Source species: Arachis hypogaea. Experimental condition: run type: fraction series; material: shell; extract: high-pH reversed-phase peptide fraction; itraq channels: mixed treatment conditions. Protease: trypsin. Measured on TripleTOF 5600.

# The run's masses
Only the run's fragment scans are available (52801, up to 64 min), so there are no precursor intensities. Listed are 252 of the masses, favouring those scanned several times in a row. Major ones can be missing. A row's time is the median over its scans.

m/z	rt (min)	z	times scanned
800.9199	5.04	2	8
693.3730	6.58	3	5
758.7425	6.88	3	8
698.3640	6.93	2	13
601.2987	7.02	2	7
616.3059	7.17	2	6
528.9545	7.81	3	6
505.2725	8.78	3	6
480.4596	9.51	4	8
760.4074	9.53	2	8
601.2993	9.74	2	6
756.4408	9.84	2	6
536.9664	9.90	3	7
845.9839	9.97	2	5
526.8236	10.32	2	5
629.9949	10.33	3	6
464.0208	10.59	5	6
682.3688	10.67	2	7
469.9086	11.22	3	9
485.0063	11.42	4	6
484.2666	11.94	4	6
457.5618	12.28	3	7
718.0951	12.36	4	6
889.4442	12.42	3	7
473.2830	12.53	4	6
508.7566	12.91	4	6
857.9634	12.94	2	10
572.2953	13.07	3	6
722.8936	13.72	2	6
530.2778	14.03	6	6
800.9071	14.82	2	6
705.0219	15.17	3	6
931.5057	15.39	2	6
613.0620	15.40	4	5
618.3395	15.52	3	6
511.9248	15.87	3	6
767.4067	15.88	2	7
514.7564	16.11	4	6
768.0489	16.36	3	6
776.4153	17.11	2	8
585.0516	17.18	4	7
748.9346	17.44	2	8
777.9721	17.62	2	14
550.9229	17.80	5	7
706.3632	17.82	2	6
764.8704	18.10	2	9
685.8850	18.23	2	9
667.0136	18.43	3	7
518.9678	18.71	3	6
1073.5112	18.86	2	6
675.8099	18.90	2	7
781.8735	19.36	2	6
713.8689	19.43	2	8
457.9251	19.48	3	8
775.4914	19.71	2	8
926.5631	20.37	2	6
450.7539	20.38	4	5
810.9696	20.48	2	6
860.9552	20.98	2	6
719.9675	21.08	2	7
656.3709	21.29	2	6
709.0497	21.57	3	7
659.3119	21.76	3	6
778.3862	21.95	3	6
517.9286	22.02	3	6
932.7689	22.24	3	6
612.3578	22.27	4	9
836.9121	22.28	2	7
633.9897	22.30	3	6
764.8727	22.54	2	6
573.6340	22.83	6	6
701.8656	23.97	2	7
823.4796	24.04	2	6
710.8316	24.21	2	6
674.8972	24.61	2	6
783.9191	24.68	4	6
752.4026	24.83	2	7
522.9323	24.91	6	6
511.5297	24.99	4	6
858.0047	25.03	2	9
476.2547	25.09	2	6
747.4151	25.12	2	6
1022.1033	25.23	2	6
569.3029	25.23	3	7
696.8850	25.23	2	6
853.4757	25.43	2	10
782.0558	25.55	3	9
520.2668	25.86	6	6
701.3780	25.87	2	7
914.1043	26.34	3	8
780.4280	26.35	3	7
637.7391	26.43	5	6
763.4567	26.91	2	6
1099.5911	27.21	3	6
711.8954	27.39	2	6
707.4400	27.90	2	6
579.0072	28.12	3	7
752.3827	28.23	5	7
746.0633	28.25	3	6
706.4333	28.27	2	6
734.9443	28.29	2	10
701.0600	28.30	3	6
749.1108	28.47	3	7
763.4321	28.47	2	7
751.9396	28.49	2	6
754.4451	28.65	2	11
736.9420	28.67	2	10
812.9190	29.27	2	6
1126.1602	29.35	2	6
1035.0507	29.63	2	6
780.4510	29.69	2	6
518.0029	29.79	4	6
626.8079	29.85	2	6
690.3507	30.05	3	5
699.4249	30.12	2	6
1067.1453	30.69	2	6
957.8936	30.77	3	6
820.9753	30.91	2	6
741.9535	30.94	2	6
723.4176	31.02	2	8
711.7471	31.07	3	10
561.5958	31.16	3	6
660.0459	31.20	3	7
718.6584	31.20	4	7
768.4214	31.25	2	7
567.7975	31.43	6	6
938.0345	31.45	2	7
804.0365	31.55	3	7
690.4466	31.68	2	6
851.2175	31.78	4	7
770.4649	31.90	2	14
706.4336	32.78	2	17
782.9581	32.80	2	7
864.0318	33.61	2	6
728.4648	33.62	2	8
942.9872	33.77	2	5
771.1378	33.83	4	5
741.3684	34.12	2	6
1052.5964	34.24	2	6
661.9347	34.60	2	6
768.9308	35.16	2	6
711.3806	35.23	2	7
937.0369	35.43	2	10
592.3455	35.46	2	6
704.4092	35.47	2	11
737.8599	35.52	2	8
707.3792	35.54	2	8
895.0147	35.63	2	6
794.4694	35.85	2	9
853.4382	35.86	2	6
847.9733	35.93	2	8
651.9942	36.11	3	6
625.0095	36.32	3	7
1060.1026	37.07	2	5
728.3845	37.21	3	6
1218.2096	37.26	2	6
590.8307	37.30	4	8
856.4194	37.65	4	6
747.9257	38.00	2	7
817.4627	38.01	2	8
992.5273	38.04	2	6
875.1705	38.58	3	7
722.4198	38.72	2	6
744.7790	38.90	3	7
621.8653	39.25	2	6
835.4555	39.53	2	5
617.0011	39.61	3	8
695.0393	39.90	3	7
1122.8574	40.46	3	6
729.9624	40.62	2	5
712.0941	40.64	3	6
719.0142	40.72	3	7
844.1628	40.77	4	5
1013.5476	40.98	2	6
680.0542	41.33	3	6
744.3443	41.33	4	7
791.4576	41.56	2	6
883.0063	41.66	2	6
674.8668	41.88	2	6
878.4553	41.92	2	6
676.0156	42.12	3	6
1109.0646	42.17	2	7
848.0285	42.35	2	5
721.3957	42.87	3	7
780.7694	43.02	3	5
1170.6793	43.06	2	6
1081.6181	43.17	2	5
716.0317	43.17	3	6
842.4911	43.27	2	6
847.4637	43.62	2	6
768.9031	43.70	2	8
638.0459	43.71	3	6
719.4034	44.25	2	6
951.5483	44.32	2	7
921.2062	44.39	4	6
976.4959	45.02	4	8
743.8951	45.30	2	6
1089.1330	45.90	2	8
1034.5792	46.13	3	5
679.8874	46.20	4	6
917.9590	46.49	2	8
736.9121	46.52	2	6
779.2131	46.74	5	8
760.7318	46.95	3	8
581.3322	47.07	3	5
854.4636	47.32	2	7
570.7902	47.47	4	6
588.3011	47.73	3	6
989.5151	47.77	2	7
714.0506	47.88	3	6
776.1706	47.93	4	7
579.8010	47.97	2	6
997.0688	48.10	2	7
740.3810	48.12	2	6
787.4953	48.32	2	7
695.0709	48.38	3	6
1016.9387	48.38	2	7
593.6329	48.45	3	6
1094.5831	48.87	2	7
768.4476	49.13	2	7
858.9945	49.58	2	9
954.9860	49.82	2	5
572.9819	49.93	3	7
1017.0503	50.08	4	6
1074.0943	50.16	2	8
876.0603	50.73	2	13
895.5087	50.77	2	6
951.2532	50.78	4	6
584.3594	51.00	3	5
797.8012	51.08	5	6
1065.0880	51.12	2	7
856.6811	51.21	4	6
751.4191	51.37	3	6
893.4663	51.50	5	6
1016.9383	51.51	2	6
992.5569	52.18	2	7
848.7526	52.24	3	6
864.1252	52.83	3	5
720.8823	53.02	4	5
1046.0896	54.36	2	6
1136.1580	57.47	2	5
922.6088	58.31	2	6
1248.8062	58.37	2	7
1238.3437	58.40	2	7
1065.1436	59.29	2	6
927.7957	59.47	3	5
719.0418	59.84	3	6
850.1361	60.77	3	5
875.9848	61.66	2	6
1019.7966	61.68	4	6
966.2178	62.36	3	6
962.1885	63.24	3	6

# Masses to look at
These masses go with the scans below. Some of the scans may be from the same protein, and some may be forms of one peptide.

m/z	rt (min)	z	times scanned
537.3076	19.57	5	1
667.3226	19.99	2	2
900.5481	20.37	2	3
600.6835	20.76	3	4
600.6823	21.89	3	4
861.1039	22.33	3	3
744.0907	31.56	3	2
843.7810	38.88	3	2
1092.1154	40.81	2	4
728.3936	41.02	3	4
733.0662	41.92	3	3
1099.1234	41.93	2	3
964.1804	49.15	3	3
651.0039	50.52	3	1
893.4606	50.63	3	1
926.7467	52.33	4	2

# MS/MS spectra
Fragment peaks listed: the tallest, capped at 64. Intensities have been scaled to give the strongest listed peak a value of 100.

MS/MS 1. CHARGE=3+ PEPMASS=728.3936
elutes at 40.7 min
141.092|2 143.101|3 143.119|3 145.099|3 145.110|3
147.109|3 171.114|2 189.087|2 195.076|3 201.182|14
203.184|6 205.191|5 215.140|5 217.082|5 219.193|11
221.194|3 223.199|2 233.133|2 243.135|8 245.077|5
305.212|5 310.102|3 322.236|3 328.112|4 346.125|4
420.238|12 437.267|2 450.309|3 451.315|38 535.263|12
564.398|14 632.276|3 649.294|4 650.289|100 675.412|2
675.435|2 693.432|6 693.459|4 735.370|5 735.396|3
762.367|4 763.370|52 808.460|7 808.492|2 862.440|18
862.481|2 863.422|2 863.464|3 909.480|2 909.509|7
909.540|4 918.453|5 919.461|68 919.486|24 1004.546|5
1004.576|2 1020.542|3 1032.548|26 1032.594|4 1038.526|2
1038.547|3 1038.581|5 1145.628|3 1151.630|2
Annotation: {"650.29": "b3", "919.46": "b6", "763.37": "b4", "451.32": "y1", "1032.55": "b7", "862.44": "b5", "564.40": "y2", "535.26": "b2", "420.24": "b1", "808.46": "y4", "909.51": "y5", "693.43": "y3", "217.08": "TD internal", "245.08": "DE internal", "305.21": "tag ion", "1004.55": "a7", "346.13": "ETD internal", "328.11": "ETD-H2O internal", "632.28": "b3-H2O", "1020.54": "y6-H2O", "1145.63": "b8", "1038.55": "y6", "675.44": "y3-H2O", "1151.63": "y7", "189.09": "TD-CO internal"}
Possible sequences:
1. (itraq8)-DDDIVGILETDEIK(itraq8), near certain

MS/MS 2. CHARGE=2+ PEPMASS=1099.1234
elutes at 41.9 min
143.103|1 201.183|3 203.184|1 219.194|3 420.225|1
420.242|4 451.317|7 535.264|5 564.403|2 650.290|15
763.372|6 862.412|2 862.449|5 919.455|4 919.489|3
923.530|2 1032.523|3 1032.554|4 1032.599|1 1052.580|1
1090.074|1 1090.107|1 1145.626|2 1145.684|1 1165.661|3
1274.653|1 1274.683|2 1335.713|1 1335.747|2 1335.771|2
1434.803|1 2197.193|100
Annotation: {"2197.19": "precursor", "650.29": "b3", "451.32": "y1", "763.37": "b4", "862.45": "b5", "535.26": "b2", "919.46": "b6", "1032.55": "b7", "420.24": "b1", "1165.66": "y7", "1145.63": "b8", "564.40": "y2", "1335.77": "y9", "1274.68": "b9", "923.53": "y5", "1052.58": "y6", "1090.11": "precursor-H2O++"}
Possible sequences:
1. (itraq8)-DDDIVGILETEEIK(itraq8), near certain

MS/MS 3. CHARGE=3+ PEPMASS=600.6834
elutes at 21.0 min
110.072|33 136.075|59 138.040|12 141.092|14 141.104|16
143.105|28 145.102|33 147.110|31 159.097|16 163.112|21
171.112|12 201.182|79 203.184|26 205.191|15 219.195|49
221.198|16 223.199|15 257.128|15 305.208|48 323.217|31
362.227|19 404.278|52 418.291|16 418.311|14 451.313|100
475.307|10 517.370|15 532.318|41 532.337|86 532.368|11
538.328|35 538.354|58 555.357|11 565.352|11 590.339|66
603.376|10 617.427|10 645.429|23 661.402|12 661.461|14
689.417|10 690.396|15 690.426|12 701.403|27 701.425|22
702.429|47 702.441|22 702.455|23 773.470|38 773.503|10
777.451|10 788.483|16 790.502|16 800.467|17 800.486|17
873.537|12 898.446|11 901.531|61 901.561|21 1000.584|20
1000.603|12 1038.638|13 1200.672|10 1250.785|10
Annotation: {"451.31": "y1", "532.34": "b2", "901.53": "b6", "136.08": "immonium Y", "538.35": "y2", "404.28": "b1", "305.21": "tag ion", "773.47": "b5", "701.40": "y3", "645.43": "b3", "702.44": "b4", "800.49": "y4", "690.40": "y10-NH3++", "873.54": "a6", "1000.60": "b7", "617.43": "a3"}
Possible sequences:
1. (itraq8)-VQIGAQVVYSK(itraq8), near certain

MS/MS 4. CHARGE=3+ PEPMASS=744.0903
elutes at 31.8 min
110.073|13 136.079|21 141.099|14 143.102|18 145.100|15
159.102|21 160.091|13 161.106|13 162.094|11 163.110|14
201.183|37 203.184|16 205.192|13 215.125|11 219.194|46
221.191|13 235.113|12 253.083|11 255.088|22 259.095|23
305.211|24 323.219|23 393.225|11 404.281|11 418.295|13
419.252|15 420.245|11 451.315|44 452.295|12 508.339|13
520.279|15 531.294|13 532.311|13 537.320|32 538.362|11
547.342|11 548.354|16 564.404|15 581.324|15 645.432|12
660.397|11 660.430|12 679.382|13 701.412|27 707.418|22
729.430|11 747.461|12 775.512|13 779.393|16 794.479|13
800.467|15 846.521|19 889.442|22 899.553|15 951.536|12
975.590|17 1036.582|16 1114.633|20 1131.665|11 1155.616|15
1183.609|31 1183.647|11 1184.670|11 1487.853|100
Annotation: {"451.32": "y1", "701.41": "y3", "305.21": "tag ion", "136.08": "immonium Y", "1114.63": "b8-H2O", "846.52": "b5", "800.47": "y4", "899.55": "y5", "418.30": "b1", "660.43": "b3", "747.46": "b4", "547.34": "b2"}
Possible sequences:
1. (itraq8)-IEISVQTGAQVVYSK(itraq8), near certain

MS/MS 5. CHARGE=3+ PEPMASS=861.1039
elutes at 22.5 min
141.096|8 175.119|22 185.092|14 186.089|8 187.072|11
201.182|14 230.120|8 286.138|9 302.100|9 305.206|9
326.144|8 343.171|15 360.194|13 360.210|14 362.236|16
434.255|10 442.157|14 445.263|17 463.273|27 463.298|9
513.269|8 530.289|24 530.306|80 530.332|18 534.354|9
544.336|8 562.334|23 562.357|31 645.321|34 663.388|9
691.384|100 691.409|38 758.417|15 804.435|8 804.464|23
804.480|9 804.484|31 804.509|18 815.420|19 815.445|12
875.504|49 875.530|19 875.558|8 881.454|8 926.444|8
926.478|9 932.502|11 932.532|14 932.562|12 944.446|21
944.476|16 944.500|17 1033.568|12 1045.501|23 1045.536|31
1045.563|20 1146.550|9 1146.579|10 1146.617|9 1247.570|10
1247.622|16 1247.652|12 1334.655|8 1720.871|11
Annotation: {"1045.50": "y9", "175.12": "y1", "815.45": "b5", "1146.55": "y10", "1334.66": "b10"}
Possible sequences:
1. (itraq8)-NGPLEYVAGETTVIEEIDGDR, very likely

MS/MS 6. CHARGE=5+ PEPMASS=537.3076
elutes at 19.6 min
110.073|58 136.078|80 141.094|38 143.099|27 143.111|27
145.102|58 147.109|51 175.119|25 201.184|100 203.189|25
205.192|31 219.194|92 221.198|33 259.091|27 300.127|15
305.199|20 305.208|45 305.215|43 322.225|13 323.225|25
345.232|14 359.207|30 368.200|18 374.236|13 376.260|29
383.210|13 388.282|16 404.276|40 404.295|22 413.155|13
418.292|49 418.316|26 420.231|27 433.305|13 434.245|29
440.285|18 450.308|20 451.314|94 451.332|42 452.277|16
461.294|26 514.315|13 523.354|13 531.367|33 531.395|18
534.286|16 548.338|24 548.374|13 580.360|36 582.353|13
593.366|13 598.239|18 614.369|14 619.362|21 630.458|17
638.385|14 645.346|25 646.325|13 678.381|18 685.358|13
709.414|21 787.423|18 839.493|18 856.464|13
Annotation: no ion series assigned
Possible sequences: no reliable match

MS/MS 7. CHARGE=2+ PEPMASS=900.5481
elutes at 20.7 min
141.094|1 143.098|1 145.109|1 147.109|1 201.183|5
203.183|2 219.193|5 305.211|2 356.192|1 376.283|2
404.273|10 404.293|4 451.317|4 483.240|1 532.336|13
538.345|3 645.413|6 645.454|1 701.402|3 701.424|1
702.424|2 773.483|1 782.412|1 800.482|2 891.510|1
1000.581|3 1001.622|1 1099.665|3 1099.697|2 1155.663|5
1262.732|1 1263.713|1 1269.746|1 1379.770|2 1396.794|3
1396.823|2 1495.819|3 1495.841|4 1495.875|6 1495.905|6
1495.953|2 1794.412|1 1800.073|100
Same neutral mass as scan 3, at another charge and at about the same time. The peaks in common include that scan's b1, b2, b5, y1, y2 and y4.
Annotation: {"1800.07": "precursor", "532.34": "b2", "404.27": "b1", "645.41": "b3", "1155.66": "y8", "451.32": "y1", "538.35": "y2", "1099.67": "b8", "800.48": "y4", "305.21": "tag ion", "1396.82": "y10", "1379.77": "y10-NH3", "376.28": "a1", "701.42": "y3", "773.48": "b5", "1262.73": "b9", "356.19": "GAQV internal"}
Possible sequences:
1. (itraq8)-VQIGAQVVYSK(itraq8), near certain

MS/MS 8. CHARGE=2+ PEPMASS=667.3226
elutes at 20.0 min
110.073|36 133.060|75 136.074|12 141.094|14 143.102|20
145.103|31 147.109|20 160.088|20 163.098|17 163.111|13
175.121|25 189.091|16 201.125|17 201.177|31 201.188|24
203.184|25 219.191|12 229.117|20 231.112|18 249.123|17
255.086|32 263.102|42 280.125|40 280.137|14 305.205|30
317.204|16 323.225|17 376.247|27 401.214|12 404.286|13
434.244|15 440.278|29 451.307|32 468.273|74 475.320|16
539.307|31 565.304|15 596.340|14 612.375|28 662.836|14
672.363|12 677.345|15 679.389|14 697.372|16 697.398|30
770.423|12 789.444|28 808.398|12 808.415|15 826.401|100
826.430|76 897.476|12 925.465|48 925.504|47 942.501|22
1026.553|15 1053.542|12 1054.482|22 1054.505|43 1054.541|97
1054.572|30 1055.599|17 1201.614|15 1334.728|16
Annotation: {"1054.54": "b7", "826.43": "b5", "133.06": "y1", "468.27": "b1", "925.50": "b6", "263.10": "y2-NH3", "280.13": "y2", "539.31": "b2", "440.28": "a1", "697.37": "b4", "1201.61": "b8", "808.42": "b5-H2O", "596.34": "b3", "136.07": "immonium Y"}
Possible sequences:
1. (itraq8)-YAGTEVEFN, near certain

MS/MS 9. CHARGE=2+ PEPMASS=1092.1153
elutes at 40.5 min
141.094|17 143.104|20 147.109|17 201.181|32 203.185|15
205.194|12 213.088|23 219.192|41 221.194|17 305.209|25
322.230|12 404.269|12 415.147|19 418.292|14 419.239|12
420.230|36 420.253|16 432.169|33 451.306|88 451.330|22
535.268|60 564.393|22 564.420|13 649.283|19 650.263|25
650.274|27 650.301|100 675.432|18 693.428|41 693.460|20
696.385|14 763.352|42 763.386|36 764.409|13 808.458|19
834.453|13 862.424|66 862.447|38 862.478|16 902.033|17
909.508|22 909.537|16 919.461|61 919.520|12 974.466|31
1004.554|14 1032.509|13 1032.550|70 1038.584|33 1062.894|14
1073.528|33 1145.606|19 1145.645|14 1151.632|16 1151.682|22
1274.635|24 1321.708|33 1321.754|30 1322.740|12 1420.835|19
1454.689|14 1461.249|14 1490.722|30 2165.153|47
Same neutral mass as scan 1, at another charge and at about the same time. Recurring here: scan 1's b5, b6, b7, b8, y2, y4, y5 and y7.
Annotation: {"650.30": "b3", "1032.55": "b7", "919.46": "b6", "535.27": "b2", "862.45": "b5", "763.39": "b4", "1321.75": "y9", "564.39": "y2", "909.51": "y5", "808.46": "y4", "1420.84": "y10", "675.43": "y3-H2O", "1151.63": "y7", "1145.65": "b8", "1004.55": "a7", "834.45": "a5"}
Possible sequences:
1. (itraq8)-DDDIVGILETDEIK(itraq8), near certain

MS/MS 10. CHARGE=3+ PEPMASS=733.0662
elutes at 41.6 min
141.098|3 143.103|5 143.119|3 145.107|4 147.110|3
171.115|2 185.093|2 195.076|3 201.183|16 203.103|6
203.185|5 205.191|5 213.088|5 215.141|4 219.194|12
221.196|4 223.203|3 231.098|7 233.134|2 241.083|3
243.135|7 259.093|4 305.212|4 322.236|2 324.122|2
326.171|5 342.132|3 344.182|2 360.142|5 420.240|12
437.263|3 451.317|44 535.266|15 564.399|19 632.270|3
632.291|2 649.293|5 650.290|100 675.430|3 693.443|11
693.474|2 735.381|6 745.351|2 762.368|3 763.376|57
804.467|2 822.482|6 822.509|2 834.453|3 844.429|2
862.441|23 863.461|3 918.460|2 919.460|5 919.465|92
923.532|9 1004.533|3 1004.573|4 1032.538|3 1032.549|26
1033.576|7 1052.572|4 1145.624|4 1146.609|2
Same neutral mass as scan 2, in a different charge state and at about the same time. The peaks in common include that scan's b5, b6, b7, b8, y1, y2, y5 and y6.
Annotation: {"650.29": "b3", "919.47": "b6", "763.38": "b4", "451.32": "y1", "1032.55": "b7", "862.44": "b5", "564.40": "y2", "535.27": "b2", "420.24": "b1", "693.44": "y3", "923.53": "y5", "231.10": "ET internal", "243.14": "LE internal", "822.48": "y4", "735.38": "a4", "203.10": "ET-CO internal", "213.09": "ET-H2O internal", "326.17": "LET-H2O internal", "360.14": "ETE internal", "1052.57": "y6", "1145.62": "b8", "259.09": "EE internal", "305.21": "tag ion", "675.43": "y3-H2O", "241.08": "EE-H2O internal", "834.45": "a5", "804.47": "y4-H2O", "844.43": "b5-H2O", "344.18": "LET internal"}
Possible sequences:
1. (itraq8)-DDDIVGILETEEIK(itraq8), near certain

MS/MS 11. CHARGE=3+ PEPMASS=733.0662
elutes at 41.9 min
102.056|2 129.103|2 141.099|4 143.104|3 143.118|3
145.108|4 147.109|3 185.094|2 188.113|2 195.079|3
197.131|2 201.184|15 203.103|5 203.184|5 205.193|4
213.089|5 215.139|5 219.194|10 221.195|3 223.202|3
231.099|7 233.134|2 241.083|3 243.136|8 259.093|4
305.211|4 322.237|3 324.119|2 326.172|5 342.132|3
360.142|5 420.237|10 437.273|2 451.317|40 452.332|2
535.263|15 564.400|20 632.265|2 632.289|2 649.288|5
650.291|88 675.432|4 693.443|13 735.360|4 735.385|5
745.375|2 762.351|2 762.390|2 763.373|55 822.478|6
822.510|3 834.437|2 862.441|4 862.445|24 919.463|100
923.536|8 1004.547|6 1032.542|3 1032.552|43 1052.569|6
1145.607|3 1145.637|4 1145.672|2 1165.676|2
The same precursor as scan 10 and at about the same time. Recurring here: that scan's b7, b8, y1, y2, y3, y4, y5 and y6.
Annotation: {"919.46": "b6", "650.29": "b3", "763.37": "b4", "1032.55": "b7", "451.32": "y1", "862.45": "b5", "564.40": "y2", "535.26": "b2", "693.44": "y3", "420.24": "b1", "923.54": "y5", "231.10": "ET internal", "822.48": "y4", "1004.55": "a7", "1052.57": "y6", "203.10": "ET-CO internal", "735.39": "a4", "360.14": "ETE internal", "1145.64": "b8", "305.21": "tag ion", "259.09": "EE internal", "675.43": "y3-H2O", "241.08": "EE-H2O internal", "632.29": "b3-H2O", "102.06": "immonium E", "745.38": "b4-H2O"}
Possible sequences:
1. (itraq8)-DDDIVGILETEEIK(itraq8), near certain

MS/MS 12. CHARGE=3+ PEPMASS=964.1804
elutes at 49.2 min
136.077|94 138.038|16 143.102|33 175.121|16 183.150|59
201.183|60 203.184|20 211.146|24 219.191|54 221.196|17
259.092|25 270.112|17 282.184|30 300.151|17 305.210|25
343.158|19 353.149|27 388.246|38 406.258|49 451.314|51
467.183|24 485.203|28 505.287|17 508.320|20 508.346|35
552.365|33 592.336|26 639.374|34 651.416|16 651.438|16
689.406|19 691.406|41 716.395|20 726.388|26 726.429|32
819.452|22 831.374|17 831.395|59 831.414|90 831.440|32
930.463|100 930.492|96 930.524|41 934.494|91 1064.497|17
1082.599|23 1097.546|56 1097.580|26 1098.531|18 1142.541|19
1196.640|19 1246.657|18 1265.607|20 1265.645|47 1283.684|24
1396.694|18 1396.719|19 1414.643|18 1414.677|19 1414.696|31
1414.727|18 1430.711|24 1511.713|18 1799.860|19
Annotation: {"930.49": "b5", "136.08": "immonium Y", "831.41": "b4", "451.31": "y1", "406.26": "b1", "508.35": "y2", "639.37": "y3", "305.21": "tag ion", "1082.60": "y7", "716.40": "b3", "1414.68": "b10", "1396.69": "b10-H2O", "1511.71": "b11"}
Possible sequences:
1. (itraq8)-TYFDVPDGTNPIALDLQSMGK(itraq8), near certain

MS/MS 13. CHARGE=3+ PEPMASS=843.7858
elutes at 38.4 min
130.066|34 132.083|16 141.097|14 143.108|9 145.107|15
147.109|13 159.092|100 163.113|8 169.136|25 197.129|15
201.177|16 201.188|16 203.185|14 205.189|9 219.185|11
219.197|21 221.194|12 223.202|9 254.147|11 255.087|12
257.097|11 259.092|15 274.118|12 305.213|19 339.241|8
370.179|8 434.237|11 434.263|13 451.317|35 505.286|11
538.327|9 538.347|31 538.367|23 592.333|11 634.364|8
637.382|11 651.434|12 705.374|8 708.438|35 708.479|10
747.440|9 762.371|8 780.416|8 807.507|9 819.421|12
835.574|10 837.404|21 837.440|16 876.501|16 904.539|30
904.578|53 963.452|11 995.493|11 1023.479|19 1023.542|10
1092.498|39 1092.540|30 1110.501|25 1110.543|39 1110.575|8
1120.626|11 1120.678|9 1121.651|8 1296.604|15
Annotation: {"159.09": "immonium W", "904.58": "y6", "1110.54": "b8", "451.32": "y1", "538.35": "y2", "1092.54": "b8-H2O", "305.21": "tag ion", "837.44": "b6", "1296.60": "b9", "434.26": "b1", "651.43": "y3", "819.42": "b6-H2O", "592.33": "b3", "505.29": "b2", "780.42": "b5"}
Possible sequences:
1. (itraq8)-EASTSGWSWISEPVGISK(itraq8), near certain

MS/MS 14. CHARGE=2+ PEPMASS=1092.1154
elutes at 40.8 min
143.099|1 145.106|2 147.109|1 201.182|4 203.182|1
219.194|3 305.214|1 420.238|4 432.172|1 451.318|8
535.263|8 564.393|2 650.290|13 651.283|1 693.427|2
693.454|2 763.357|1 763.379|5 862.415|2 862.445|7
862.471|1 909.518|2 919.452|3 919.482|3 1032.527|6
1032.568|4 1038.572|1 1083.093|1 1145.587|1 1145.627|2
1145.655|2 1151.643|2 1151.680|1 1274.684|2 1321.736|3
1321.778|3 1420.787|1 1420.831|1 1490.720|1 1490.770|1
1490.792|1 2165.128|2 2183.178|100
The same precursor as scan 9 and at about the same time. Recurring here: that scan's b5, b7, b8, y2, y5, y7, y9 and y10.
Annotation: {"2183.18": "precursor", "650.29": "b3", "451.32": "y1", "535.26": "b2", "862.45": "b5", "763.38": "b4", "420.24": "b1", "1032.57": "b7", "919.48": "b6", "1321.74": "y9", "1151.64": "y7", "1274.68": "b9", "693.45": "y3", "1145.63": "b8", "564.39": "y2", "909.52": "y5", "1083.09": "precursor-H2O++", "1420.83": "y10", "1490.77": "b11", "305.21": "tag ion", "1038.57": "y6"}
Possible sequences:
1. (itraq8)-DDDIVGILETDEIK(itraq8), near certain

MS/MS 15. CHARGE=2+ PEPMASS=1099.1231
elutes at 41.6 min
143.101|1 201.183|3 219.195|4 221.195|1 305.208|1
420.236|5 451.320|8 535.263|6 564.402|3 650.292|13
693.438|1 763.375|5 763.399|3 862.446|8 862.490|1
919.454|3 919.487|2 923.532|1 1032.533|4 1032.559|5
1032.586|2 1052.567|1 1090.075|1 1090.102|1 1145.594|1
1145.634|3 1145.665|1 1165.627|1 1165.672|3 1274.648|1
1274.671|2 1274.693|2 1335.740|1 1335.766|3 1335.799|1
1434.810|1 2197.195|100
The same precursor as scan 2 and at about the same time. Recurring here: that scan's b8, b9, y1, y2, y5, y6, y7 and y9.
Annotation: {"2197.20": "precursor", "650.29": "b3", "862.45": "b5", "451.32": "y1", "535.26": "b2", "420.24": "b1", "763.38": "b4", "1032.56": "b7", "1165.67": "y7", "919.45": "b6", "1335.77": "y9", "1145.63": "b8", "564.40": "y2", "1274.67": "b9", "1052.57": "y6", "693.44": "y3", "1434.81": "y10", "923.53": "y5", "1090.10": "precursor-H2O++"}
Possible sequences:
1. (itraq8)-DDDIVGILETEEIK(itraq8), near certain

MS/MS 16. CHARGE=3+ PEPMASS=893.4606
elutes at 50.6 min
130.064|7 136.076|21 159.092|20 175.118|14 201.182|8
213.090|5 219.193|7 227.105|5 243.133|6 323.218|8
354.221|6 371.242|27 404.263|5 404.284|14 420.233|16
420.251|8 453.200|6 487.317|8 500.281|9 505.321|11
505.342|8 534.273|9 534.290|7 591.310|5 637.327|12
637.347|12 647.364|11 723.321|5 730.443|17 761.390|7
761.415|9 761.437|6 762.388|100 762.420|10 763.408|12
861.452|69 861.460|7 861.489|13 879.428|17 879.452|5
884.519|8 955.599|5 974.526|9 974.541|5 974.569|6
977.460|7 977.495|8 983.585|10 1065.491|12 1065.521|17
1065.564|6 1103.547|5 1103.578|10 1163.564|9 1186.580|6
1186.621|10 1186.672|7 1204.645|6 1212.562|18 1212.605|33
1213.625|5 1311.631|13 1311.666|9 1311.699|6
Annotation: {"762.39": "b5", "1212.61": "y9", "371.24": "y3", "136.08": "immonium Y", "159.09": "immonium W", "1065.52": "y8", "420.23": "b1", "175.12": "y1", "637.35": "y5", "647.36": "b4", "1103.58": "b8", "1186.62": "b9-H2O", "1311.67": "y10", "500.28": "y4", "861.46": "b6", "534.29": "b3", "243.13": "IE internal", "1204.65": "b9", "974.54": "b7", "879.45": "y7"}
Possible sequences:
1. (itraq8)-DGGLDVIETYVFWNQHEPVR, near certain

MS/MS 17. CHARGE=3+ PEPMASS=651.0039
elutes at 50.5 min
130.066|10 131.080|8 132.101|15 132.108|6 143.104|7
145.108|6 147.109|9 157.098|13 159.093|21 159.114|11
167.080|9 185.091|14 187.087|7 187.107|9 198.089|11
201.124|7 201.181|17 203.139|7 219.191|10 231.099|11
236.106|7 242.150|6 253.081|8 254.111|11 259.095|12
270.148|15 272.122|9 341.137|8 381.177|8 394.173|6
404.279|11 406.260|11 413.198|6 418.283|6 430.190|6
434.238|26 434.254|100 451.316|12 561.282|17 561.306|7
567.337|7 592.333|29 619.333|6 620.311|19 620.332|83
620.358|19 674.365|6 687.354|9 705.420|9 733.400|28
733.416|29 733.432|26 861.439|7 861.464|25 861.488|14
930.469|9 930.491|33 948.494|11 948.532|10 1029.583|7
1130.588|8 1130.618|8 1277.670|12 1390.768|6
Annotation: {"434.25": "b1", "620.33": "b2", "930.49": "b5-H2O", "733.42": "b3", "592.33": "a2", "159.09": "immonium W", "561.28": "y6", "132.10": "y1", "185.09": "PS internal", "861.49": "b4", "157.10": "PS-CO internal", "1277.67": "b8", "948.49": "b5", "406.26": "a1", "254.11": "PSS-H2O internal", "705.42": "a3", "167.08": "PS-H2O internal", "187.11": "SV internal", "272.12": "PSS internal", "1130.62": "b7-H2O", "201.12": "VT internal", "203.14": "y2", "1029.58": "b6-H2O", "674.37": "y7", "242.15": "LQ internal", "1390.77": "b9", "430.19": "PSSSA internal"}
Possible sequences:
1. (itraq8)-EWLQSVTELPSSSAL, near certain

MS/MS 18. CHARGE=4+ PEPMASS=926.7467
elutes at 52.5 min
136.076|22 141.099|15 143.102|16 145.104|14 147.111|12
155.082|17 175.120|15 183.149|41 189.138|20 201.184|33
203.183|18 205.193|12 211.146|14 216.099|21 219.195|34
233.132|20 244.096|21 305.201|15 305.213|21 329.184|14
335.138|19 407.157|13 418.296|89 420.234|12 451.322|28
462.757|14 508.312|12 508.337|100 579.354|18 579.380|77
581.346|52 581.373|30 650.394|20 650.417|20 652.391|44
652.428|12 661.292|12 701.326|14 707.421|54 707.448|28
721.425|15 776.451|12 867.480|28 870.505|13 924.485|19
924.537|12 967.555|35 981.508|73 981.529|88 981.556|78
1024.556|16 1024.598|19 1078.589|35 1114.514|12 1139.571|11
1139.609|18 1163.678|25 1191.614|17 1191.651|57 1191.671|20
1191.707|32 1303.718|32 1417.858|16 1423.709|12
Annotation: {"508.34": "y2", "418.30": "b1", "981.53": "b7", "579.38": "y3", "652.39": "b3", "183.15": "PI-CO internal", "1078.59": "b8", "967.56": "y7", "867.48": "b5", "707.45": "y5", "451.32": "y1", "1163.68": "a9", "136.08": "immonium Y", "305.21": "tag ion", "244.10": "EN internal", "216.10": "SQ internal", "650.42": "y4", "1191.67": "b9", "335.14": "YGN internal", "1139.61": "y9", "155.08": "GP internal", "1191.61": "y20-H2O++", "1417.86": "b11", "1024.56": "y8", "721.43": "b4-H2O", "329.18": "LSQ internal", "211.15": "PI internal", "870.51": "y6", "407.16": "NEY internal"}
Possible sequences:
1. (itraq8)-LYASQGGPIILSQIENEYGNIDGPYGAAGK(itraq8), near certain

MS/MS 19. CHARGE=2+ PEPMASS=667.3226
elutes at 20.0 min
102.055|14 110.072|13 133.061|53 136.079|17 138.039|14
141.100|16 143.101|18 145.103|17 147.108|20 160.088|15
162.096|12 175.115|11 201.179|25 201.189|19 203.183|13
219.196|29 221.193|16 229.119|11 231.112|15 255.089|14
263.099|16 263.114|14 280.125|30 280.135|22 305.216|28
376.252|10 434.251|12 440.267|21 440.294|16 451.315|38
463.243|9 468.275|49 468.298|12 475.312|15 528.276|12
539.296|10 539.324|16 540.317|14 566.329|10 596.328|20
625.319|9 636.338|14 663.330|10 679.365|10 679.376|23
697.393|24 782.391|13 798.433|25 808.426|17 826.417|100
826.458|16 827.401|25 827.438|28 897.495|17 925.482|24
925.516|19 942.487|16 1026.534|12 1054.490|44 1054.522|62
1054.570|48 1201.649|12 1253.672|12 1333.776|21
Same precursor as scan 8 and at about the same time. Shared peaks include scan 8's b1, b3, b5, b7, y1 and y2.
Annotation: {"826.42": "b5", "1054.52": "b7", "133.06": "y1", "468.28": "b1", "280.13": "y2", "697.39": "b4", "925.48": "b6", "679.38": "b4-H2O", "596.33": "b3", "808.43": "b5-H2O", "897.50": "a6", "263.10": "y2-NH3", "539.32": "b2", "102.06": "immonium E", "1026.53": "a7"}
Possible sequences:
1. (itraq8)-YAGTEVEFN, near certain

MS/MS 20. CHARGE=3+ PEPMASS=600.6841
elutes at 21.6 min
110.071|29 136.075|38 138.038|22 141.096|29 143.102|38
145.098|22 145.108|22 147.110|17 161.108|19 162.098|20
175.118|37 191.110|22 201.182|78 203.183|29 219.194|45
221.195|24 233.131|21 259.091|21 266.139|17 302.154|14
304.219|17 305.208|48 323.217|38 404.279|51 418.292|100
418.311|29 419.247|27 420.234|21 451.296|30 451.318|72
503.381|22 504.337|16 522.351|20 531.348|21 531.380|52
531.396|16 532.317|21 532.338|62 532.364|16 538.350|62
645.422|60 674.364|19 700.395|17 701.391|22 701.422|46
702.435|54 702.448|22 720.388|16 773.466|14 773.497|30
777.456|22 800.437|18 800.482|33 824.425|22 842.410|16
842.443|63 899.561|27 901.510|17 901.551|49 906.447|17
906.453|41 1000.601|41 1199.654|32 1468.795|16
Same precursor as scan 3. The peaks in common include scan 3's b2, b3, b4, b6, b7, y1, y2 and y4.
Annotation: {"451.32": "y1", "538.35": "y2", "532.34": "b2", "645.42": "b3", "404.28": "b1", "901.55": "b6", "701.42": "y3", "1000.60": "b7", "136.08": "immonium Y", "800.48": "y4", "773.50": "b5", "899.56": "y5", "702.45": "b4", "504.34": "a2"}
Possible sequences:
1. (itraq8)-VQIGAQVVYSK(itraq8), near certain

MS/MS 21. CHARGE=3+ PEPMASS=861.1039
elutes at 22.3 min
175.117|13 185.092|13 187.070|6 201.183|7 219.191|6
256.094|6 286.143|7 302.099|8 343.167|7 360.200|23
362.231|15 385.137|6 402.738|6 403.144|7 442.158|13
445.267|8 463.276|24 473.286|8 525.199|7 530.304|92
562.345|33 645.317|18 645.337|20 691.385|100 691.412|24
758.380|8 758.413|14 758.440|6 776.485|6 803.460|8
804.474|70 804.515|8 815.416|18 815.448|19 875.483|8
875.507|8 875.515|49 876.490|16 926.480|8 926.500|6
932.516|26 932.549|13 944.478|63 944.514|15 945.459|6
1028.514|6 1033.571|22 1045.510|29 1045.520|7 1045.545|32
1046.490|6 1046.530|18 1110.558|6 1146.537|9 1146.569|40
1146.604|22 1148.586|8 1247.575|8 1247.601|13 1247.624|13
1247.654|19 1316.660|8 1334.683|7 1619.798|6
Same precursor as scan 5 and at about the same time. Shared peaks include scan 5's b5, b10, y1, y9 and y10.
Annotation: {"1146.57": "y10", "815.45": "b5", "1247.60": "y11", "175.12": "y1", "1316.66": "b10-H2O", "1334.68": "b10", "1045.52": "y9"}
Possible sequences:
1. (itraq8)-NGPLEYVAGETTVIEEIDGDR, very likely

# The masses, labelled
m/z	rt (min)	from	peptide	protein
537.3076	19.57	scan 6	unlabelled	-
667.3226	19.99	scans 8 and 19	(itraq8)-YAGTEVEFN	20 kDa chaperonin, chloroplastic (A0A445A189)
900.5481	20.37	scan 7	(itraq8)-VQIGAQVVYSK(itraq8)	20 kDa chaperonin, chloroplastic (A0A445A189)
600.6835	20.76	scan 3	(itraq8)-VQIGAQVVYSK(itraq8)	20 kDa chaperonin, chloroplastic (A0A445A189)
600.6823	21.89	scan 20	(itraq8)-VQIGAQVVYSK(itraq8)	20 kDa chaperonin, chloroplastic (A0A445A189)
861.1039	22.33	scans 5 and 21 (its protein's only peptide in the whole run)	(itraq8)-NGPLEYVAGETTVIEEIDGDR	PB1-like domain-containing protein (A0A445CAU5) (rests on one peptide)
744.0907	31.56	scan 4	(itraq8)-IEISVQTGAQVVYSK(itraq8)	a variant or close relative of 20 kDa chaperonin, chloroplastic (A0A445A189)
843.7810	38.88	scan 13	(itraq8)-EASTSGWSWISEPVGISK(itraq8)	Beta-galactosidase (A0A445BVV8)
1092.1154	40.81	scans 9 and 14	(itraq8)-DDDIVGILETDEIK(itraq8)	20 kDa chaperonin, chloroplastic (A0A445A189)
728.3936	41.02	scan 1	(itraq8)-DDDIVGILETDEIK(itraq8)	20 kDa chaperonin, chloroplastic (A0A445A189)
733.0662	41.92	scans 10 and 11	(itraq8)-DDDIVGILETEEIK(itraq8)	a variant or close relative of 20 kDa chaperonin, chloroplastic (A0A445A189)
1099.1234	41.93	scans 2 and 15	(itraq8)-DDDIVGILETEEIK(itraq8)	a variant or close relative of 20 kDa chaperonin, chloroplastic (A0A445A189)
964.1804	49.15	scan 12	(itraq8)-TYFDVPDGTNPIALDLQSMGK(itraq8)	a variant or close relative of Beta-galactosidase (A0A445BVV8)
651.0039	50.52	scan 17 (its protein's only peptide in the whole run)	(itraq8)-EWLQSVTELPSSSAL	Survival protein SurE-like phosphatase/nucleotidase domain-containing protein (A0A445D7M5) (rests on one peptide)
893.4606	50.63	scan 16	(itraq8)-DGGLDVIETYVFWNQHEPVR	Beta-galactosidase (A0A445BVV8)
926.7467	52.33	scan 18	(itraq8)-LYASQGGPIILSQIENEYGNIDGPYGAAGK(itraq8)	Beta-galactosidase (A0A445BVV8)

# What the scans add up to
- Scans 1, 2, 3, 4, 7, 8, 9, 10, 11, 14, 15, 19 and 20: 5 peptides of 20 kDa chaperonin, chloroplastic (Ahy_B03g065281, A0A445A189) or of its close relatives.
- Scans 12, 13, 16 and 18: 4 peptides of Beta-galactosidase (Ahy_A08g039298, A0A445BVV8) or of its close relatives.